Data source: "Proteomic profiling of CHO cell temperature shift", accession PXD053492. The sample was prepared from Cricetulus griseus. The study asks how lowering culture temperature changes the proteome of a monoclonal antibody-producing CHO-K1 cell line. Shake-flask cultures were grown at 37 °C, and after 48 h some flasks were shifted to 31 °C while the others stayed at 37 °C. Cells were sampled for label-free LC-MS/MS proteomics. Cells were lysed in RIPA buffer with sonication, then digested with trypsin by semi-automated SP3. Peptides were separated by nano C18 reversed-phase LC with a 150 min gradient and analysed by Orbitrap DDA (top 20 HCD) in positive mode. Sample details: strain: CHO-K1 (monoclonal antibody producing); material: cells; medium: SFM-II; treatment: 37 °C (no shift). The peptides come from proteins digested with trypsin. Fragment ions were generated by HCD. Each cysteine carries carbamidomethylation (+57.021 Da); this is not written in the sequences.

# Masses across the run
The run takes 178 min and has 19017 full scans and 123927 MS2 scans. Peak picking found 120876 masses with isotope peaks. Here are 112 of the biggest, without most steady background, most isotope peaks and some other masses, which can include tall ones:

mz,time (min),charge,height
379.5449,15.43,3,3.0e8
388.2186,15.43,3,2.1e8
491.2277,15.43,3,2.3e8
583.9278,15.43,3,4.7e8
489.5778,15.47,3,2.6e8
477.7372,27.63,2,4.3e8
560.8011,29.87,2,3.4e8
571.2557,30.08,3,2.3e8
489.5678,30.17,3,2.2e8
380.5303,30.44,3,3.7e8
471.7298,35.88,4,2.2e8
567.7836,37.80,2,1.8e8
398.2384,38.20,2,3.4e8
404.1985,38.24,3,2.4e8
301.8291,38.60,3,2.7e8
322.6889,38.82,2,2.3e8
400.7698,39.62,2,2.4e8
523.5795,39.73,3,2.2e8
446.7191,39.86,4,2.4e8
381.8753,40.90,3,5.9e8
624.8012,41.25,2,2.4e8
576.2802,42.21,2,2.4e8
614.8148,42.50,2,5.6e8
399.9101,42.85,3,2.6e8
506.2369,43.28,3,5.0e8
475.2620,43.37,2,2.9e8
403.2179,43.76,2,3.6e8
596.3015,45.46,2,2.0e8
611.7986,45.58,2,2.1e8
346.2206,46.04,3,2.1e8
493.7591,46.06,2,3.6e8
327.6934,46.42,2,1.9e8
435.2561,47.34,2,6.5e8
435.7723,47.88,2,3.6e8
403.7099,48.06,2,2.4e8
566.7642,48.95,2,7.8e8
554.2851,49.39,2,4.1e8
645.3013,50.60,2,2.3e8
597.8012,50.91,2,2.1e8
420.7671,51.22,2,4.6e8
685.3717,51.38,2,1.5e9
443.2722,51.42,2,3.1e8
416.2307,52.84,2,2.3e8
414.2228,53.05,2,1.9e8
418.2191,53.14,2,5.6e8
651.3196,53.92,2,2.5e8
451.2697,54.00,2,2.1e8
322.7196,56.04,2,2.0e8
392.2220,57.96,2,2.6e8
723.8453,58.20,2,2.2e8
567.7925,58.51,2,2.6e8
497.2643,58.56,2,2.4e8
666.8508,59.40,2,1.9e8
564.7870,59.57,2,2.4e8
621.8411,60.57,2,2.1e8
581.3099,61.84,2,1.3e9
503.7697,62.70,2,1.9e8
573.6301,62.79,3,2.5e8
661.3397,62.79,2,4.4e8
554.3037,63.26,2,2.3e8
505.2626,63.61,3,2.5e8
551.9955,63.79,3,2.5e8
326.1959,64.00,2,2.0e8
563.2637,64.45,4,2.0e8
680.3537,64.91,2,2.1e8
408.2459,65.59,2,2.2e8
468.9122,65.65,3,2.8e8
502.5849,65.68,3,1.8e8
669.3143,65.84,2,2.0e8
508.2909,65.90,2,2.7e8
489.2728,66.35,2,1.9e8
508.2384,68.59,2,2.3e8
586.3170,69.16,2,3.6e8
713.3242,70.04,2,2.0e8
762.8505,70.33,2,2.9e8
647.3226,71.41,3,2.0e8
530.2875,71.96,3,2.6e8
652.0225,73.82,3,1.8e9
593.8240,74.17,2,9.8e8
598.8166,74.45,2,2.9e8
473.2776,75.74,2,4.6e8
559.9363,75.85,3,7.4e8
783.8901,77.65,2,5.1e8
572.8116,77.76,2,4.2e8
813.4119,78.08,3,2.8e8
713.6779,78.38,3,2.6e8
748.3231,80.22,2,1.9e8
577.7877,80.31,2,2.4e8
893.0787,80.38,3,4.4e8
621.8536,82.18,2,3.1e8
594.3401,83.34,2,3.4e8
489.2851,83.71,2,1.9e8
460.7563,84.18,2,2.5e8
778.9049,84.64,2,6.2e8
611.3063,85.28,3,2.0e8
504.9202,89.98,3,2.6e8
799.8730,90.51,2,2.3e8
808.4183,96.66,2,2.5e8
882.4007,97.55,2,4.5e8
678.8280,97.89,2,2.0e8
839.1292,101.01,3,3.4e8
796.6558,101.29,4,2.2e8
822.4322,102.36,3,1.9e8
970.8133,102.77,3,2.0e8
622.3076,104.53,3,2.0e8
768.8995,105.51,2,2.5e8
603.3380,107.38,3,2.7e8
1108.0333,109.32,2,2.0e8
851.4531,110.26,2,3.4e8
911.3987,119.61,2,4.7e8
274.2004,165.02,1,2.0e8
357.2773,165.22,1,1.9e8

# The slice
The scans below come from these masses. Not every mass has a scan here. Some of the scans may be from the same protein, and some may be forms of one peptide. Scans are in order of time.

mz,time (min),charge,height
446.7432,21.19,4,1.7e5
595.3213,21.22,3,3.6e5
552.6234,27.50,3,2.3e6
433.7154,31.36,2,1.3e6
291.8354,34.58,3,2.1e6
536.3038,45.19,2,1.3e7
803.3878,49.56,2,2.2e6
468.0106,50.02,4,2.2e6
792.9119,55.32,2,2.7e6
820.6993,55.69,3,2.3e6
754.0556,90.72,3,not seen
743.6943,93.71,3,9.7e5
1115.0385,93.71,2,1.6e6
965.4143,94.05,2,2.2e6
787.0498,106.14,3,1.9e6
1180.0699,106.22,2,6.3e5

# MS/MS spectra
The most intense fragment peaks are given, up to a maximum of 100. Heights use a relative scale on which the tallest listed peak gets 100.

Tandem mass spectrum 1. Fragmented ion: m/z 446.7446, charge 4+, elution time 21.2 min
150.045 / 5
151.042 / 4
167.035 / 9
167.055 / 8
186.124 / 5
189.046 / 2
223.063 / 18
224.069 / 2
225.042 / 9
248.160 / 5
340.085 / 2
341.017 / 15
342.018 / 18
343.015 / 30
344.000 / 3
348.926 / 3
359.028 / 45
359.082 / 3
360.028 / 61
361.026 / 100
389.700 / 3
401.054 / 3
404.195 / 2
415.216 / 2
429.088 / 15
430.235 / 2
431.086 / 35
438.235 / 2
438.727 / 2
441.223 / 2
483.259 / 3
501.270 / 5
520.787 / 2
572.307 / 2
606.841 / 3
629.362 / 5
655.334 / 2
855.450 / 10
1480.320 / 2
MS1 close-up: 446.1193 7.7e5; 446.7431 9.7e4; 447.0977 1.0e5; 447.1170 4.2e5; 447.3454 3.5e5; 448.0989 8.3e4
ID: KTEAAATAGKPEPNAVTK
Match probability: 0.90
Alternatives: none in contention
Fragment annotation: 248.160 -> y2, 629.362 -> y6, 855.450 -> y8, 520.787 -> y10++, 606.841 -> y12++, 430.235 -> b4, 501.270 -> b5, 572.307 -> b6, 483.259 -> b5-H2O, 655.334 -> b7-H2O

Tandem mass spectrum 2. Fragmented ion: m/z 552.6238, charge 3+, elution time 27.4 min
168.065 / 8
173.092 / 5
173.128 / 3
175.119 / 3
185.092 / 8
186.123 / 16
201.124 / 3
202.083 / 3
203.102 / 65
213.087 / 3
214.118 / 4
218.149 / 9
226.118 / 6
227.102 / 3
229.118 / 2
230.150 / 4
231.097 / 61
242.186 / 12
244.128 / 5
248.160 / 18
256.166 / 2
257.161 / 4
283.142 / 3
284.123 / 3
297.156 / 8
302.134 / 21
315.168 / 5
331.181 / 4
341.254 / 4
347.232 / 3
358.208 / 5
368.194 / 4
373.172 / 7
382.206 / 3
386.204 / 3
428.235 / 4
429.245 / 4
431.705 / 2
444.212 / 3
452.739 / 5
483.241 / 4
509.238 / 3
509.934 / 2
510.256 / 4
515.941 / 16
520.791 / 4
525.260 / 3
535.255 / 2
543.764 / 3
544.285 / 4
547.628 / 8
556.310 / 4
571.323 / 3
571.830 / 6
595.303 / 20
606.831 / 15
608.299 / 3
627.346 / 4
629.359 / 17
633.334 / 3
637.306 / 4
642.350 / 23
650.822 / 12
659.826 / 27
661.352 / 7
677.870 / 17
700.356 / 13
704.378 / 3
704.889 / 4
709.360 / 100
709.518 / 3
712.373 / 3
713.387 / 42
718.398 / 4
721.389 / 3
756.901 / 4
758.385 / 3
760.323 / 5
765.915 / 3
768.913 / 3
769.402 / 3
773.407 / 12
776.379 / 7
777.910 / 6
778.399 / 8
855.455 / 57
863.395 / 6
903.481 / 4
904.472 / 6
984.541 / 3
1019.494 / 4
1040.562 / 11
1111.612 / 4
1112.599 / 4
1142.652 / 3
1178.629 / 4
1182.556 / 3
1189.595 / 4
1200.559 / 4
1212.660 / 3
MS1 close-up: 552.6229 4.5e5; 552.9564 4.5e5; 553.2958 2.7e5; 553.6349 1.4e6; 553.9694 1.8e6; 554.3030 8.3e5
Relative to scan 1, the neutral mass is about 128.10 Da lighter. The peaks in common include scan 1's y2, y6, y8, y10++ and y12++. Shifted by that mass: scan 1's b4 to 302.134 (b3 here), b5 to 373.172 (b4 here), b6 to 444.212 (b5 here).
ID: TEAAATAGKPEPNAVTK
Match probability: 0.99
Alternatives: none in contention
Fragment annotation: 248.160 -> y2, 347.232 -> y3, 629.359 -> y6, 855.455 -> y8, 428.235 -> y8++, 1040.562 -> y10, 520.791 -> y10++, 1111.612 -> y11, 556.310 -> y11++, 1212.660 -> y12, 606.831 -> y12++, 642.350 -> y13++, 677.870 -> y14++, 713.387 -> y15++, 777.910 -> y16++, 231.097 -> b2, 302.134 -> b3, 373.172 -> b4, 444.212 -> b5, 230.150 -> y2-H2O, 201.124 -> y4-NH3++, 704.378 -> y15-H2O++, 768.913 -> y16-H2O++, 769.402 -> y16-NH3++, 213.087 -> b2-H2O, 284.123 -> b3-H2O, 203.102 -> a2, 173.092 -> internal-AT, 186.123 -> internal-GK, 214.118 -> internal-AAA, 226.118 -> internal-AAT-H2O, 227.102 -> internal-PE, 244.128 -> internal-AAT, 257.161 -> internal-AGK, 283.142 -> internal-PNA, 315.168 -> internal-AAAT, 358.208 -> internal-TAGK, 382.206 -> internal-PNAV, 386.204 -> internal-NAVT, 509.238 -> internal-PEPNA

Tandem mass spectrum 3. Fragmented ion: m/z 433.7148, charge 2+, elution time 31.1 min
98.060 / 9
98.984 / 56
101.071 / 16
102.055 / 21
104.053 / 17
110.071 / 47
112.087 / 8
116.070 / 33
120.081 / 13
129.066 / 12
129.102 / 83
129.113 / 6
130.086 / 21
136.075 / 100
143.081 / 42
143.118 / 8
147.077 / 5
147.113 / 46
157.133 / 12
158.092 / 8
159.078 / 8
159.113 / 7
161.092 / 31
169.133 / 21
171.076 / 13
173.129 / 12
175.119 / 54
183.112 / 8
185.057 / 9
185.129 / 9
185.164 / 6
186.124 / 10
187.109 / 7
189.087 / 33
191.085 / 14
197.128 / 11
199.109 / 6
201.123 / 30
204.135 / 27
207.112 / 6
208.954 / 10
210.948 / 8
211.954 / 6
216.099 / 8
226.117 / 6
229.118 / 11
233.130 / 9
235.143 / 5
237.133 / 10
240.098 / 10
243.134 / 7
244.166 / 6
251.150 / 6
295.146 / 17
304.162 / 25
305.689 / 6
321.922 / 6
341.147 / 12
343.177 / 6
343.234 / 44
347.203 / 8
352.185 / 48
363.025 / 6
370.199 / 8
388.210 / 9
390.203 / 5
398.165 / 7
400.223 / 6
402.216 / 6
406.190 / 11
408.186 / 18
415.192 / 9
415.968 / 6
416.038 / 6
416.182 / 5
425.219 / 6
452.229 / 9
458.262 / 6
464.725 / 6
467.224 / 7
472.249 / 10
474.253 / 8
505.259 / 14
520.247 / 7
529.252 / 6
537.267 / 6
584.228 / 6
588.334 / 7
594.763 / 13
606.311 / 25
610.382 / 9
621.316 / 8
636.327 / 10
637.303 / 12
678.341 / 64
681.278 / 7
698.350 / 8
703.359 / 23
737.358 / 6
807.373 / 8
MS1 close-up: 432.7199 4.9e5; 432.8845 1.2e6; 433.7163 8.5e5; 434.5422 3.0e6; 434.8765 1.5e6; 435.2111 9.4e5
ID: YPTVSDGK
Match probability: 0.95
Alternatives: none in contention
Fragment annotation: 147.113 -> y1, 204.135 -> y2, 406.190 -> y4, 505.259 -> y5, 606.311 -> y6, 703.359 -> y7, 352.185 -> y7++, 129.102 -> y1-H2O, 130.086 -> y1-NH3, 186.124 -> y2-H2O, 187.109 -> y2-NH3, 295.146 -> y6-NH3++, 343.177 -> y7-H2O++, 233.130 -> a2, 136.075 -> imm(Y)

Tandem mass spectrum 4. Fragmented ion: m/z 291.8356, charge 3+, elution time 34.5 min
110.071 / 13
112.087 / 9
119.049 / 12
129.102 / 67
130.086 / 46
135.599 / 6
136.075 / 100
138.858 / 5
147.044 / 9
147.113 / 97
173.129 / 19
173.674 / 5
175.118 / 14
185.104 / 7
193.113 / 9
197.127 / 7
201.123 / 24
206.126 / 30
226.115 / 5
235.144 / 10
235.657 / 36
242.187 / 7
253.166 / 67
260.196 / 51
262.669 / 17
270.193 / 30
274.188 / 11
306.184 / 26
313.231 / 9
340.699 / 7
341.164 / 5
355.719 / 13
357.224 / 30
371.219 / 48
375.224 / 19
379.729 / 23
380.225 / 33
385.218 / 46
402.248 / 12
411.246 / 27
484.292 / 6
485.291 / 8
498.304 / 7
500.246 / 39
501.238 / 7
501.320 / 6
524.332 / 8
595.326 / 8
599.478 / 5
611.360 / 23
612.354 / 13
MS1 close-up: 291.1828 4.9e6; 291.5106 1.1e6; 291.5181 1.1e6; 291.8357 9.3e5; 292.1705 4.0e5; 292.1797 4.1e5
ID: YVSLHVR
Match probability: 0.99
Alternatives: none in contention
Fragment annotation: 175.118 -> y1, 274.188 -> y2, 411.246 -> y3, 206.126 -> y3++, 524.332 -> y4, 262.669 -> y4++, 611.360 -> y5, 306.184 -> y5++, 355.719 -> y6++, 235.144 -> a2, 110.071 -> imm(H), 112.087 -> imm(R-NH3), 136.075 -> imm(Y)

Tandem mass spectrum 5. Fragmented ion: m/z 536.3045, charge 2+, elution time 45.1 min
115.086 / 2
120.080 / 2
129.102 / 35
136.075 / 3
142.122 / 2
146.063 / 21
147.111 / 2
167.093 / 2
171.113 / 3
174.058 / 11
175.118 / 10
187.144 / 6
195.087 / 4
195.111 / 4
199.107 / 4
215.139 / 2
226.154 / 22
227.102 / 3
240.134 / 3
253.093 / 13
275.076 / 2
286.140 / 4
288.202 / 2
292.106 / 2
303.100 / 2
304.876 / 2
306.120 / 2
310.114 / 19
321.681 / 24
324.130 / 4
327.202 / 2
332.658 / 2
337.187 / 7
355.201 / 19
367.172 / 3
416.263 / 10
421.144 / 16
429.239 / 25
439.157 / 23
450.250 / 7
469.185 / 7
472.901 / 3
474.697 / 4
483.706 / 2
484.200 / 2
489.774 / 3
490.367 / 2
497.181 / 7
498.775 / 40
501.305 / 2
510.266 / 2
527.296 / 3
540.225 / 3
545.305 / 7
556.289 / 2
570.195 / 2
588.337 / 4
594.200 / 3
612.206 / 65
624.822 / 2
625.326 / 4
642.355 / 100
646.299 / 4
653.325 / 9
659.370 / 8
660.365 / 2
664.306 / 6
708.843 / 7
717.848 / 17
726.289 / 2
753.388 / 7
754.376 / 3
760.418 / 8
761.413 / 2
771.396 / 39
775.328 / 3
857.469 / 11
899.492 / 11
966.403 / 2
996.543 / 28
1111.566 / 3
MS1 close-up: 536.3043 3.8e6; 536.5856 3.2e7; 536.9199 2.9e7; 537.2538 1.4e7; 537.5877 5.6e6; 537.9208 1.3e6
ID: LTPTASGPSLK
Match probability: 0.99
Alternatives: none in contention
Fragment annotation: 147.111 -> y1, 501.305 -> y5, 588.337 -> y6, 659.370 -> y7, 760.418 -> y8, 857.469 -> y9, 429.239 -> y9++, 215.139 -> b2, 129.102 -> y1-H2O, 642.355 -> y7-NH3, 321.681 -> y7-NH3++, 187.144 -> a2, 527.296 -> p-H2O++

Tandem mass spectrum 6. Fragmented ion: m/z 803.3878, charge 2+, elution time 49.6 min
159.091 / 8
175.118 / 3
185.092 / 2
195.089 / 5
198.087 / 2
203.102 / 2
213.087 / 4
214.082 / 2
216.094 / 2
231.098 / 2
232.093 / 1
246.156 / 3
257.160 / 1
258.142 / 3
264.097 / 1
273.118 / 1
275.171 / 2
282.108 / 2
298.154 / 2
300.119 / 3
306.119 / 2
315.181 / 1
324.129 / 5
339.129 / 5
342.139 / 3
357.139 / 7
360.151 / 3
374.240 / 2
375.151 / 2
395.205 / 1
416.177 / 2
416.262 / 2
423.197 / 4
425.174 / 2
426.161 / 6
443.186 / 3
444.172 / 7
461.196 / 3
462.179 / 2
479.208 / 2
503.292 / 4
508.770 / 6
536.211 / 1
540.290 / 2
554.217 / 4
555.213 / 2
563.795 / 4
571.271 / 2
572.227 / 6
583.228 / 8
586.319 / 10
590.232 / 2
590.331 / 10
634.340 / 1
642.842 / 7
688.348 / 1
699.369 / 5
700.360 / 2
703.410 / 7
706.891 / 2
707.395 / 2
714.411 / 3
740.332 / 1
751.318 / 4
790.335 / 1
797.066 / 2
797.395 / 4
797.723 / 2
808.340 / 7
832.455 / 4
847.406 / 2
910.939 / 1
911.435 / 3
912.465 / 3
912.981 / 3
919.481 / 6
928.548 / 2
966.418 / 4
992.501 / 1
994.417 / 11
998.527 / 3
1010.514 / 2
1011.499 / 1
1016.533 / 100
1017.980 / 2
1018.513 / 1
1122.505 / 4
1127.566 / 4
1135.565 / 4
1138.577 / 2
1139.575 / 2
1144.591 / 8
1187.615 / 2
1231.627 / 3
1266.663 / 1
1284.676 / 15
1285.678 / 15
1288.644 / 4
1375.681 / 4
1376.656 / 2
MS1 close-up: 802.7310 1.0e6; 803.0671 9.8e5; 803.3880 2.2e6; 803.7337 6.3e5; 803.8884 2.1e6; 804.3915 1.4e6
ID: ETSGSQPSELSSGIAR
Match probability: 0.99
Alternatives: none in contention
Fragment annotation: 175.118 -> y1, 246.156 -> y2, 416.262 -> y4, 503.292 -> y5, 590.331 -> y6, 703.410 -> y7, 832.455 -> y8, 919.481 -> y9, 1016.533 -> y10, 508.770 -> y10++, 1144.591 -> y11, 1231.627 -> y12, 1288.644 -> y13, 1375.681 -> y14, 688.348 -> y14++, 231.098 -> b2, 375.151 -> b4, 462.179 -> b5, 590.232 -> b6, 998.527 -> y10-H2O, 1127.566 -> y11-NH3, 563.795 -> y11-H2O++, 213.087 -> b2-H2O, 300.119 -> b3-H2O, 357.139 -> b4-H2O, 444.172 -> b5-H2O, 572.227 -> b6-H2O, 203.102 -> a2, 185.092 -> internal-PS, 214.082 -> internal-SGS-H2O, 232.093 -> internal-SGS, 273.118 -> internal-GSQ, 360.151 -> internal-SGSQ

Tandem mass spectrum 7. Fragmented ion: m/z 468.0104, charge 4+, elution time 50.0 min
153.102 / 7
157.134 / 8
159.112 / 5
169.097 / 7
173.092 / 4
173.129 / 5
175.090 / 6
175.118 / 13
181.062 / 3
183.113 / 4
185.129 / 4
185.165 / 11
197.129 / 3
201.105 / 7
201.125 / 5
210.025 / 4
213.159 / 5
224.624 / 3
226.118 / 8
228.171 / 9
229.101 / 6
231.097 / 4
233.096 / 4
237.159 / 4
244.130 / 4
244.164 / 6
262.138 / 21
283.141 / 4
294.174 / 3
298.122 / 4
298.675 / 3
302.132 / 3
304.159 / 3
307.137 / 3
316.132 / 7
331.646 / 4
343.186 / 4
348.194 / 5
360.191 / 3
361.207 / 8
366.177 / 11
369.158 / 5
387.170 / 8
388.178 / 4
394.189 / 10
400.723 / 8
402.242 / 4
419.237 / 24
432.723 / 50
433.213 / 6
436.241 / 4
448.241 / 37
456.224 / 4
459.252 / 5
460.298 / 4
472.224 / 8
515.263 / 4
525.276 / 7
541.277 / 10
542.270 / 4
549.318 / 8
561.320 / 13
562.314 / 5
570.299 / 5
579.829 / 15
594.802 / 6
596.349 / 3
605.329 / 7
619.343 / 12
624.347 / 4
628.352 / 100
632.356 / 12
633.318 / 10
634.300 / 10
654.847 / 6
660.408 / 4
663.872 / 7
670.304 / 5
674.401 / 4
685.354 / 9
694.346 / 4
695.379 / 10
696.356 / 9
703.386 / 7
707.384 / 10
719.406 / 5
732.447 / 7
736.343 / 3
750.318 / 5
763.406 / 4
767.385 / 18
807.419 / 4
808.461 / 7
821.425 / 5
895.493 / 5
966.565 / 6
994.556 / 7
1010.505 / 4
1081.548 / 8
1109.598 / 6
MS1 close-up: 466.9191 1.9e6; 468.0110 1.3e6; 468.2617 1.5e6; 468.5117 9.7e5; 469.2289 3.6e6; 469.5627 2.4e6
ID: VKPMSAPSRPSVALSVDK
Match probability: 0.99
Alternatives: none in contention
Fragment annotation: 262.138 -> y2, 361.207 -> y3, 448.241 -> y4, 224.624 -> y4++, 561.320 -> y5, 632.356 -> y6, 579.829 -> y11++, 628.352 -> y12++, 419.237 -> y12+++, 663.872 -> y13++, 707.384 -> y14++, 821.425 -> y16++, 228.171 -> b2, 619.343 -> b12++, 654.847 -> b13++, 244.130 -> y2-H2O, 400.723 -> y8-H2O++, 525.276 -> b5-H2O, 694.346 -> b7-NH3, 298.122 -> internal-PMS-H2O, 302.132 -> internal-SVD, 316.132 -> internal-PMS, 387.170 -> internal-PMSA, 624.347 -> internal-PSRPSV

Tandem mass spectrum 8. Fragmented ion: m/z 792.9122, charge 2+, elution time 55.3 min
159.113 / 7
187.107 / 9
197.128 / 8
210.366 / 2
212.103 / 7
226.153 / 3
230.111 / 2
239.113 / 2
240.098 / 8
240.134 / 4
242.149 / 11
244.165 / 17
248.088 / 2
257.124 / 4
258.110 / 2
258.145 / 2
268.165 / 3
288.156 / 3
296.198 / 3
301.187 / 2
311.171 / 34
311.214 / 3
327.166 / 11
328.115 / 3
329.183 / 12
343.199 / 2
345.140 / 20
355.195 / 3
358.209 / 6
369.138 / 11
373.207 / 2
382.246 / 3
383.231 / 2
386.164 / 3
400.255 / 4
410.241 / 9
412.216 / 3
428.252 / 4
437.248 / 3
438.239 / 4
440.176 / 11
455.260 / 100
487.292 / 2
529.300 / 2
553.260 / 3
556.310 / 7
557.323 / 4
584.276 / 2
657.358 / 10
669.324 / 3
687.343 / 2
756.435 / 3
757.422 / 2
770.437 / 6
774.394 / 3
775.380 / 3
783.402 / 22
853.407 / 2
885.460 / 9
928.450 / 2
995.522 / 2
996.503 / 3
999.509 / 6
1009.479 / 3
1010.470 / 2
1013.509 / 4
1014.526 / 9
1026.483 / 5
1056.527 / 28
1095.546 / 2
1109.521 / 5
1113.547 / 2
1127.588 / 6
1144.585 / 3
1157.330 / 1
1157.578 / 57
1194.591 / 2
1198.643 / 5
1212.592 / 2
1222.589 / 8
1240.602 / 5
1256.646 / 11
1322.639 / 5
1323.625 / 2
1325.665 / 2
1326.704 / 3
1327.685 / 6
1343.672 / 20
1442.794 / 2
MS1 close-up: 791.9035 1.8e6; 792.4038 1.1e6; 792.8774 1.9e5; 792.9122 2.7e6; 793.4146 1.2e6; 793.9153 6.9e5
ID: AAVSVTGNDITTPPNK
Match probability: 0.98
Alternatives: none in contention
Fragment annotation: 358.209 -> y3, 455.260 -> y4, 556.310 -> y5, 657.358 -> y6, 770.437 -> y7, 885.460 -> y8, 999.509 -> y9, 1056.527 -> y10, 1157.578 -> y11, 1256.646 -> y12, 1343.672 -> y13, 242.149 -> b3, 329.183 -> b4, 428.252 -> b5, 529.300 -> b6, 437.248 -> y4-H2O, 438.239 -> y4-NH3, 1325.665 -> y13-H2O, 311.171 -> b4-H2O, 410.241 -> b5-H2O, 1113.547 -> b12-NH3, 301.187 -> a4, 400.255 -> a5, 159.113 -> internal-VS-CO, 187.107 -> internal-VS, 212.103 -> internal-PN, 240.134 -> internal-AVS-H2O, 258.145 -> internal-AVS, 288.156 -> internal-SVT

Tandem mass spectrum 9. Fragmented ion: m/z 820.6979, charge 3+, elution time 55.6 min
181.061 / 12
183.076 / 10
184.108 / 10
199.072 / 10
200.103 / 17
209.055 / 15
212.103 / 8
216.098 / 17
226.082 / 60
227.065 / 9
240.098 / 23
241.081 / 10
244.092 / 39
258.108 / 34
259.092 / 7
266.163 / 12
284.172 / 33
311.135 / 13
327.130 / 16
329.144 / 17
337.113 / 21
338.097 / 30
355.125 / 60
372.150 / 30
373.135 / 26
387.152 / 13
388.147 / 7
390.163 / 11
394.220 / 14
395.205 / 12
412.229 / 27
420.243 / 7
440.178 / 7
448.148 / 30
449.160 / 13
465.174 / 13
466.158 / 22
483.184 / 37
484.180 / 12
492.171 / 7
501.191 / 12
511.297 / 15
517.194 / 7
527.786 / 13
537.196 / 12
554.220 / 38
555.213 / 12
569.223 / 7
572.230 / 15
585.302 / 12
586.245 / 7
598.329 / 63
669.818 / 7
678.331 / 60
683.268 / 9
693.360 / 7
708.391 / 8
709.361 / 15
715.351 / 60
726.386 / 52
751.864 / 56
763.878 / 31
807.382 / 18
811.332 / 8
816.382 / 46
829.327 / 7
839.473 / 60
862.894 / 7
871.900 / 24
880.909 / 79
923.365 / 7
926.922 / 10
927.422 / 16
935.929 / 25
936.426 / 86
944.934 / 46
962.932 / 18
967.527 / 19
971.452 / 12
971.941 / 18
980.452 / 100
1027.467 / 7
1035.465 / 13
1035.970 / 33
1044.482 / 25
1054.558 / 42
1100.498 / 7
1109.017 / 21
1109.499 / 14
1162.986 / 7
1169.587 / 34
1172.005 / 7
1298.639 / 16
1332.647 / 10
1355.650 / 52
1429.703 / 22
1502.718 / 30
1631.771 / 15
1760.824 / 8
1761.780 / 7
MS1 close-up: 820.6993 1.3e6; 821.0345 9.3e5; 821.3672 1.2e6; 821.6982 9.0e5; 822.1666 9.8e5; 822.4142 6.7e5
ID: ENEQAQEEFGEDSQLQSVQHK
Match probability: 0.99
Alternatives: none in contention
Fragment annotation: 284.172 -> y2, 412.229 -> y3, 511.297 -> y4, 598.329 -> y5, 726.386 -> y6, 839.473 -> y7, 420.243 -> y7++, 967.527 -> y8, 1054.558 -> y9, 527.786 -> y9++, 1169.587 -> y10, 585.302 -> y10++, 1298.639 -> y11, 1355.650 -> y12, 678.331 -> y12++, 1502.718 -> y13, 751.864 -> y13++, 1631.771 -> y14, 816.382 -> y14++, 1760.824 -> y15, 880.909 -> y15++, 944.934 -> y16++, 980.452 -> y17++, 1044.482 -> y18++, 1109.017 -> y19++, 244.092 -> b2, 373.135 -> b3, 501.191 -> b4, 572.230 -> b5, 829.327 -> b7, 266.163 -> y2-H2O, 394.220 -> y3-H2O, 395.205 -> y3-NH3, 709.361 -> y6-NH3, 669.818 -> y12-NH3++, 807.382 -> y14-H2O++, 871.900 -> y15-H2O++, 935.929 -> y16-H2O++, 936.426 -> y16-NH3++, 971.452 -> y17-H2O++, 971.941 -> y17-NH3++, 1035.465 -> y18-H2O++, 1035.970 -> y18-NH3++, 1100.498 -> y19-NH3++, 226.082 -> b2-H2O, 227.065 -> b2-NH3, 355.125 -> b3-H2O, 483.184 -> b4-H2O, 554.220 -> b5-H2O, 555.213 -> b5-NH3, 683.268 -> b6-NH3, 811.332 -> b7-H2O, 216.098 -> a2, 200.103 -> internal-QA, 240.098 -> internal-EQ-H2O, 241.081 -> internal-EE-H2O, 258.108 -> internal-EQ, 259.092 -> internal-EE, 311.135 -> internal-EQA-H2O, 329.144 -> internal-EQA, 372.150 -> internal-NEQ, 387.152 -> internal-QEE

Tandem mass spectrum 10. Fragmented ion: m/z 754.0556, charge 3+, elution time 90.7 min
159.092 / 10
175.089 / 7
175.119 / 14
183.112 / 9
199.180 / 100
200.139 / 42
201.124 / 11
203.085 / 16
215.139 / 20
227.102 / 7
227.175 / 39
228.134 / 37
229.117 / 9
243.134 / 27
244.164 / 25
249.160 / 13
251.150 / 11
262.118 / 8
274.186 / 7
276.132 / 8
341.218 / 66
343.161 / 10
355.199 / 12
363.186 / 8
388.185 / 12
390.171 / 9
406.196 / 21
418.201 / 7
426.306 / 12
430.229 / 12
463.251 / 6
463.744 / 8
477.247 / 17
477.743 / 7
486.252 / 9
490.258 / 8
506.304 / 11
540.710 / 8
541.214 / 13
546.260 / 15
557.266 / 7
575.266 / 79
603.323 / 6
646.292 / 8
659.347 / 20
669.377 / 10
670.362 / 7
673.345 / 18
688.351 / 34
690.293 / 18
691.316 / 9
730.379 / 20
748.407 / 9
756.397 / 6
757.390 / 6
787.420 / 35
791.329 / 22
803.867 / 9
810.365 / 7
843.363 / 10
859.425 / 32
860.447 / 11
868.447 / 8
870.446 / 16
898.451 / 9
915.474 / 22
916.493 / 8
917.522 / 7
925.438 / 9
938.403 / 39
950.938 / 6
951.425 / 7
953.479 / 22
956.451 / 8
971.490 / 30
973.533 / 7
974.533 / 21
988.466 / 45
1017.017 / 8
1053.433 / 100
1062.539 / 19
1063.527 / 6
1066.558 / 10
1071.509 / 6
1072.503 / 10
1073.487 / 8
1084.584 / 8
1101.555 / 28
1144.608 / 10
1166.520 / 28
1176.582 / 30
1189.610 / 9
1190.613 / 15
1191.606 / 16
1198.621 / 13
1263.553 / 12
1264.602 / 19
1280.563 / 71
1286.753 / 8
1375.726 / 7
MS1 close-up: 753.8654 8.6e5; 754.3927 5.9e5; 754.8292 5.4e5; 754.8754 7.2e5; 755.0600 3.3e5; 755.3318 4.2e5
ID: AALHLYSNTLNFQVSEVEPK
Match probability: 0.99
Alternatives: none in contention
Fragment annotation: 244.164 -> y2, 688.351 -> y6, 787.420 -> y7, 915.474 -> y8, 1062.539 -> y9, 1176.582 -> y10, 730.379 -> y19+++, 506.304 -> b5, 669.377 -> b6, 756.397 -> b7, 870.446 -> b8, 971.490 -> b9, 486.252 -> b9++, 1084.584 -> b10, 1198.621 -> b11, 673.345 -> b12++, 355.199 -> y3-H2O, 898.451 -> y8-NH3, 953.479 -> b9-H2O, 477.247 -> b9-H2O++, 477.743 -> b9-NH3++, 1066.558 -> b10-H2O
Looks chimeric with: LINIDFTDPDESK [z=2] - 227.175 -> b2, 341.218 -> b3, 363.186 -> y3, 575.266 -> y5, 690.293 -> y6, 938.403 -> y8, 1053.433 -> y9, 1166.520 -> y10, 1280.563 -> y11

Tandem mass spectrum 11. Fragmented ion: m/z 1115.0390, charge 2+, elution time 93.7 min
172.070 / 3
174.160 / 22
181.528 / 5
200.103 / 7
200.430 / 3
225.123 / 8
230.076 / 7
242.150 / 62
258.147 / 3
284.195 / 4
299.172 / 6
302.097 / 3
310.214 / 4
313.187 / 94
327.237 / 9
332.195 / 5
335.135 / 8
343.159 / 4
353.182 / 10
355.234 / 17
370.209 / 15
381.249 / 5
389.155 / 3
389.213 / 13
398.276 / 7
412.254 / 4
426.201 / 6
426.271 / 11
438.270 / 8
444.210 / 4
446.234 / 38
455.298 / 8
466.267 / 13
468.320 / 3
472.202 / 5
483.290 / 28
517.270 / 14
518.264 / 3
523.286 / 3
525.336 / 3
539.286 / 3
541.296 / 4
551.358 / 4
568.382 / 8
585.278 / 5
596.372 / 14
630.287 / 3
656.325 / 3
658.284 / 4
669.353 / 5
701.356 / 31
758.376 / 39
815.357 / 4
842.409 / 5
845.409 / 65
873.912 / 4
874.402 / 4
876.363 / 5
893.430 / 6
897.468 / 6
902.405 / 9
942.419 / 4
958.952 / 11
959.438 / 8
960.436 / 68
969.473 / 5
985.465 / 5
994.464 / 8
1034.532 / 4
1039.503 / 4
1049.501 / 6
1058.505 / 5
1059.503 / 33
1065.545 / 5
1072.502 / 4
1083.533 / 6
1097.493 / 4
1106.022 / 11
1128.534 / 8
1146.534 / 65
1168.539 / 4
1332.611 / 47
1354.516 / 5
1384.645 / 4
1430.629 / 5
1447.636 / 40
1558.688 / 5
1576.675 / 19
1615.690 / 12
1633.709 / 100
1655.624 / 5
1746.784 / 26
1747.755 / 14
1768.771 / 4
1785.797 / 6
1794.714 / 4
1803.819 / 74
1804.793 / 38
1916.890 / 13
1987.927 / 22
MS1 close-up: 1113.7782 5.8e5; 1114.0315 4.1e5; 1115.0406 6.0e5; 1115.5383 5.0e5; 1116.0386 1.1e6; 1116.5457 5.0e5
ID: IQALGLGEDWSVDSGPSAGGGQK
Match probability: 0.99
Alternatives: none in contention
Fragment annotation: 332.195 -> y3, 389.213 -> y4, 446.234 -> y5, 517.270 -> y6, 701.356 -> y8, 758.376 -> y9, 845.409 -> y10, 960.436 -> y11, 1059.503 -> y12, 1146.534 -> y13, 1332.611 -> y14, 1447.636 -> y15, 1576.675 -> y16, 1633.709 -> y17, 1746.784 -> y18, 1803.819 -> y19, 902.405 -> y19++, 1916.890 -> y20, 958.952 -> y20++, 1987.927 -> y21, 994.464 -> y21++, 1058.505 -> y22++, 242.150 -> b2, 313.187 -> b3, 426.271 -> b4, 483.290 -> b5, 596.372 -> b6, 897.468 -> b9, 1083.533 -> b10, 258.147 -> y2-NH3, 942.419 -> y11-H2O, 472.202 -> y11-NH3++, 1128.534 -> y13-H2O, 1430.629 -> y15-NH3, 1558.688 -> y16-H2O, 1615.690 -> y17-H2O, 1785.797 -> y19-H2O, 985.465 -> y21-H2O++, 1049.501 -> y22-H2O++, 225.123 -> b2-NH3, 466.267 -> b5-NH3, 1065.545 -> b10-H2O, 398.276 -> a4, 455.298 -> a5, 568.382 -> a6, 1106.022 -> p-H2O++, 172.070 -> internal-GGG, 200.103 -> internal-QA, 284.195 -> internal-LGL, 302.097 -> internal-GED, 355.234 -> internal-ALGL, 370.209 -> internal-QALG

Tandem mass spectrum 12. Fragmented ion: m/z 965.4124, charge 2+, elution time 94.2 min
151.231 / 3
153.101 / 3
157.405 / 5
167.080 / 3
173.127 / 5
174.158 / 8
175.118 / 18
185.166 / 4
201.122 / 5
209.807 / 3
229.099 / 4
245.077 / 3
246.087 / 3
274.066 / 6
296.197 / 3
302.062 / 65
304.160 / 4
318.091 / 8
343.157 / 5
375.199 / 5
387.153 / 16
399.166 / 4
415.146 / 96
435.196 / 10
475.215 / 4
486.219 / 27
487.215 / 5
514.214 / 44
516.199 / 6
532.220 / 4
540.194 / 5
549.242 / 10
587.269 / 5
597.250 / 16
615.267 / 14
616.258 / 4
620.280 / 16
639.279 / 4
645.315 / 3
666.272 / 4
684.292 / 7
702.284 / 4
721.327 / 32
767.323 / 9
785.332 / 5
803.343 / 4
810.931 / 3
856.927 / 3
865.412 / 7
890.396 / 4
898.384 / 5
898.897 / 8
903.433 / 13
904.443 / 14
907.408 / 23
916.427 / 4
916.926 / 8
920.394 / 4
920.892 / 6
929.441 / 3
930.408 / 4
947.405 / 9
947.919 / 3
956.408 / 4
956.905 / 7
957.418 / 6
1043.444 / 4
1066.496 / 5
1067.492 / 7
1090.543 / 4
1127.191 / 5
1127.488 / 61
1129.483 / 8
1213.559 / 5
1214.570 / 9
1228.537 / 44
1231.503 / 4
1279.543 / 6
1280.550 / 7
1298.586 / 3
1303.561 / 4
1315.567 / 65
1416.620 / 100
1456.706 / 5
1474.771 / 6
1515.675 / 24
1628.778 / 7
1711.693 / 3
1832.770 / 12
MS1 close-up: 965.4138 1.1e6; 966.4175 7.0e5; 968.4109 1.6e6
ID: unassigned

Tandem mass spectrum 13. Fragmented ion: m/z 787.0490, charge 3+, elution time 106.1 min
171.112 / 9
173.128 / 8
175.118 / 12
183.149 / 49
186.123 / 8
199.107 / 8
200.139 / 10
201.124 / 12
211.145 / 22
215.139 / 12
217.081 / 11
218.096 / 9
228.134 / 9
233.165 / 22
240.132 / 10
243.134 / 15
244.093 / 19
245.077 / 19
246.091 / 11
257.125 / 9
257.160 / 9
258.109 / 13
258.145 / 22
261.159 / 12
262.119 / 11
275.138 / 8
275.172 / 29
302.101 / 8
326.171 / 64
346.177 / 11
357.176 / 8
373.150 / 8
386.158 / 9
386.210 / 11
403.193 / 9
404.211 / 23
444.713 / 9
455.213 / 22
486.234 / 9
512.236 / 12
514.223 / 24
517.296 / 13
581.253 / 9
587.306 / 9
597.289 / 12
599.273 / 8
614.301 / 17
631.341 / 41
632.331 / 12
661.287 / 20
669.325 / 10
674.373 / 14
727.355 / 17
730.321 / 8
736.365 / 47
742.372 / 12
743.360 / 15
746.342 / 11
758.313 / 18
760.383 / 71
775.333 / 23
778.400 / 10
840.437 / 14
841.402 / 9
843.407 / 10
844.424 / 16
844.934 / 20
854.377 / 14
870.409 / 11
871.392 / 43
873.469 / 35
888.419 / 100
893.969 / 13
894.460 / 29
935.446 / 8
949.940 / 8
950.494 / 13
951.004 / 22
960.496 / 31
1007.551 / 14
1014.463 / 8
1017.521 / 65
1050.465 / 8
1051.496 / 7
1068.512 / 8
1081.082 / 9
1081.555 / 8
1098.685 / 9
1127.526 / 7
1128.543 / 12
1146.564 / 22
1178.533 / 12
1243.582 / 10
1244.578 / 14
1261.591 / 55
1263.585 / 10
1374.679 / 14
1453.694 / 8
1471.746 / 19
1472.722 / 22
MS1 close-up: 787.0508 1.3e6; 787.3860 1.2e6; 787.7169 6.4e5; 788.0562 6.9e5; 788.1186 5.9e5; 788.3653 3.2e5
ID: AADQQFNLPIDEGSLENLEQK
Match probability: 0.99
Alternatives: none in contention
Fragment annotation: 275.172 -> y2, 404.211 -> y3, 517.296 -> y4, 631.341 -> y5, 760.383 -> y6, 873.469 -> y7, 960.496 -> y8, 1017.521 -> y9, 1146.564 -> y10, 1261.591 -> y11, 1374.679 -> y12, 1471.746 -> y13, 736.365 -> y13++, 258.109 -> b3, 514.223 -> b5, 661.287 -> b6, 775.333 -> b7, 888.419 -> b8, 257.160 -> y2-H2O, 258.145 -> y2-NH3, 386.210 -> y3-H2O, 742.372 -> y6-H2O, 743.360 -> y6-NH3, 1128.543 -> y10-H2O, 1243.582 -> y11-H2O, 1244.578 -> y11-NH3, 1453.694 -> y13-H2O, 727.355 -> y13-H2O++, 758.313 -> b7-NH3, 870.409 -> b8-H2O, 871.392 -> b8-NH3, 173.128 -> internal-SL-CO, 183.149 -> internal-LP-CO, 200.139 -> internal-NL-CO, 201.124 -> internal-SL, 211.145 -> internal-LP, 215.139 -> internal-LE-CO, 217.081 -> internal-DE-CO, 228.134 -> internal-NL, 243.134 -> internal-LE, 244.093 -> internal-DQ, 245.077 -> internal-DE, 257.125 -> internal-QQ, 262.119 -> internal-FN, 302.101 -> internal-DEG, 326.171 -> internal-PID, 357.176 -> internal-LEN, 455.213 -> internal-PIDE, 512.236 -> internal-PIDEG

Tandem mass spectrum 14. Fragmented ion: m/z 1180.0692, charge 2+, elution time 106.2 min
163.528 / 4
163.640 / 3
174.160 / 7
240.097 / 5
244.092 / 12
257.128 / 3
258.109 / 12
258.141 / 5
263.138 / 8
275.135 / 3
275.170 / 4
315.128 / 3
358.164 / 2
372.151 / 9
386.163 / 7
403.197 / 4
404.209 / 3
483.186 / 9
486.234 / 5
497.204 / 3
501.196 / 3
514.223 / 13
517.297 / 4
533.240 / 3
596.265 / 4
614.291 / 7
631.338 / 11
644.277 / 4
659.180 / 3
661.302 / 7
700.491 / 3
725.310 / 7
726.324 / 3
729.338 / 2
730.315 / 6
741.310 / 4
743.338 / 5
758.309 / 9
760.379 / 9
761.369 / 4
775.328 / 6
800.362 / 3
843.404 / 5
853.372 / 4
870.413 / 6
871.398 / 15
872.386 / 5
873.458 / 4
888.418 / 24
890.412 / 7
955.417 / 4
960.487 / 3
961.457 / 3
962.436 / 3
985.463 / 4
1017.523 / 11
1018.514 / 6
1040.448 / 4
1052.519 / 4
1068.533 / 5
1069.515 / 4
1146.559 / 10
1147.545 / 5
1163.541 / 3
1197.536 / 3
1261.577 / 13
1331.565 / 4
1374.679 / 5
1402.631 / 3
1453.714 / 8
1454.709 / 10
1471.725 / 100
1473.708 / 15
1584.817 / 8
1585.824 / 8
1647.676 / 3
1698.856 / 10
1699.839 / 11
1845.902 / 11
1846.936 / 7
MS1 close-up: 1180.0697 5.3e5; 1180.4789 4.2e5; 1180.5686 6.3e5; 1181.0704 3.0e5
The same neutral mass as scan 13, in a different charge state and at about the same time. Recurring here: scan 13's y6, y7, y8, y9, y10, y11, y12 and y13.
ID: AADQQFNLPIDEGSLENLEQK
Match probability: 0.99
Alternatives: none in contention
Fragment annotation: 275.170 -> y2, 404.209 -> y3, 517.297 -> y4, 631.338 -> y5, 760.379 -> y6, 873.458 -> y7, 960.487 -> y8, 1017.523 -> y9, 1146.559 -> y10, 1261.577 -> y11, 1374.679 -> y12, 1471.725 -> y13, 1584.817 -> y14, 1698.856 -> y15, 1845.902 -> y16, 258.109 -> b3, 386.163 -> b4, 514.223 -> b5, 661.302 -> b6, 775.328 -> b7, 888.418 -> b8, 985.463 -> b9, 258.141 -> y2-NH3, 1453.714 -> y13-H2O, 1454.709 -> y13-NH3, 240.097 -> b3-H2O, 497.204 -> b5-NH3, 644.277 -> b6-NH3, 758.309 -> b7-NH3, 870.413 -> b8-H2O, 871.398 -> b8-NH3, 244.092 -> internal-DQ, 315.128 -> internal-ADQ, 372.151 -> internal-DQQ, 1585.824 -> y14 M+1

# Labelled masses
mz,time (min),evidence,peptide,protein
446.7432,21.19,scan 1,KTEAAATAGKPEPNAVTK,Map4
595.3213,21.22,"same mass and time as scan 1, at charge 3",KTEAAATAGKPEPNAVTK,Map4
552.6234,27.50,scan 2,TEAAATAGKPEPNAVTK,Map4
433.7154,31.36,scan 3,YPTVSDGK,Plod1
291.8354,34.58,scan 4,YVSLHVR,Naa10
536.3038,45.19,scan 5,LTPTASGPSLK,Map4
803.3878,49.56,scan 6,ETSGSQPSELSSGIAR,Map4
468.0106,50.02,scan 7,VKPMSAPSRPSVALSVDK,Map4
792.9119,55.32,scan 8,AAVSVTGNDITTPPNK,Map4
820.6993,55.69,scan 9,ENEQAQEEFGEDSQLQSVQHK,Map4
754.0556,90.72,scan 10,AALHLYSNTLNFQVSEVEPK,a variant or close relative of Naa10
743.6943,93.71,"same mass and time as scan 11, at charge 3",IQALGLGEDWSVDSGPSAGGGQK,Plod1
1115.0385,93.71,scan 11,IQALGLGEDWSVDSGPSAGGGQK,Plod1
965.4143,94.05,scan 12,unknown,-
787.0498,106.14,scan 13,AADQQFNLPIDEGSLENLEQK,Map4
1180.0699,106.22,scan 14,AADQQFNLPIDEGSLENLEQK,Map4

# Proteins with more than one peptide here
- Scans 1, 2, 5, 6, 7, 8, 9, 13 and 14: 8 peptides of Microtubule-associated protein (Map4, A0A8C2LVF8). These scans cover residues 558-578, 595-631, 637-652, 850-867, 884-894 and 920-937 of its 1112 residues.
- Scans 3 and 11: 2 peptides of Procollagen-lysine,2-oxoglutarate 5-dioxygenase 1 (Plod1, A0A9J7GPM7). These scans cover residues 55-77 and 142-149 of its 734 residues.
- Scans 4 and 10: 2 peptides of N-terminal amino-acid N(alpha)-acetyltransferase NatA (Naa10, A0A8C2LZU7) or of its close relatives.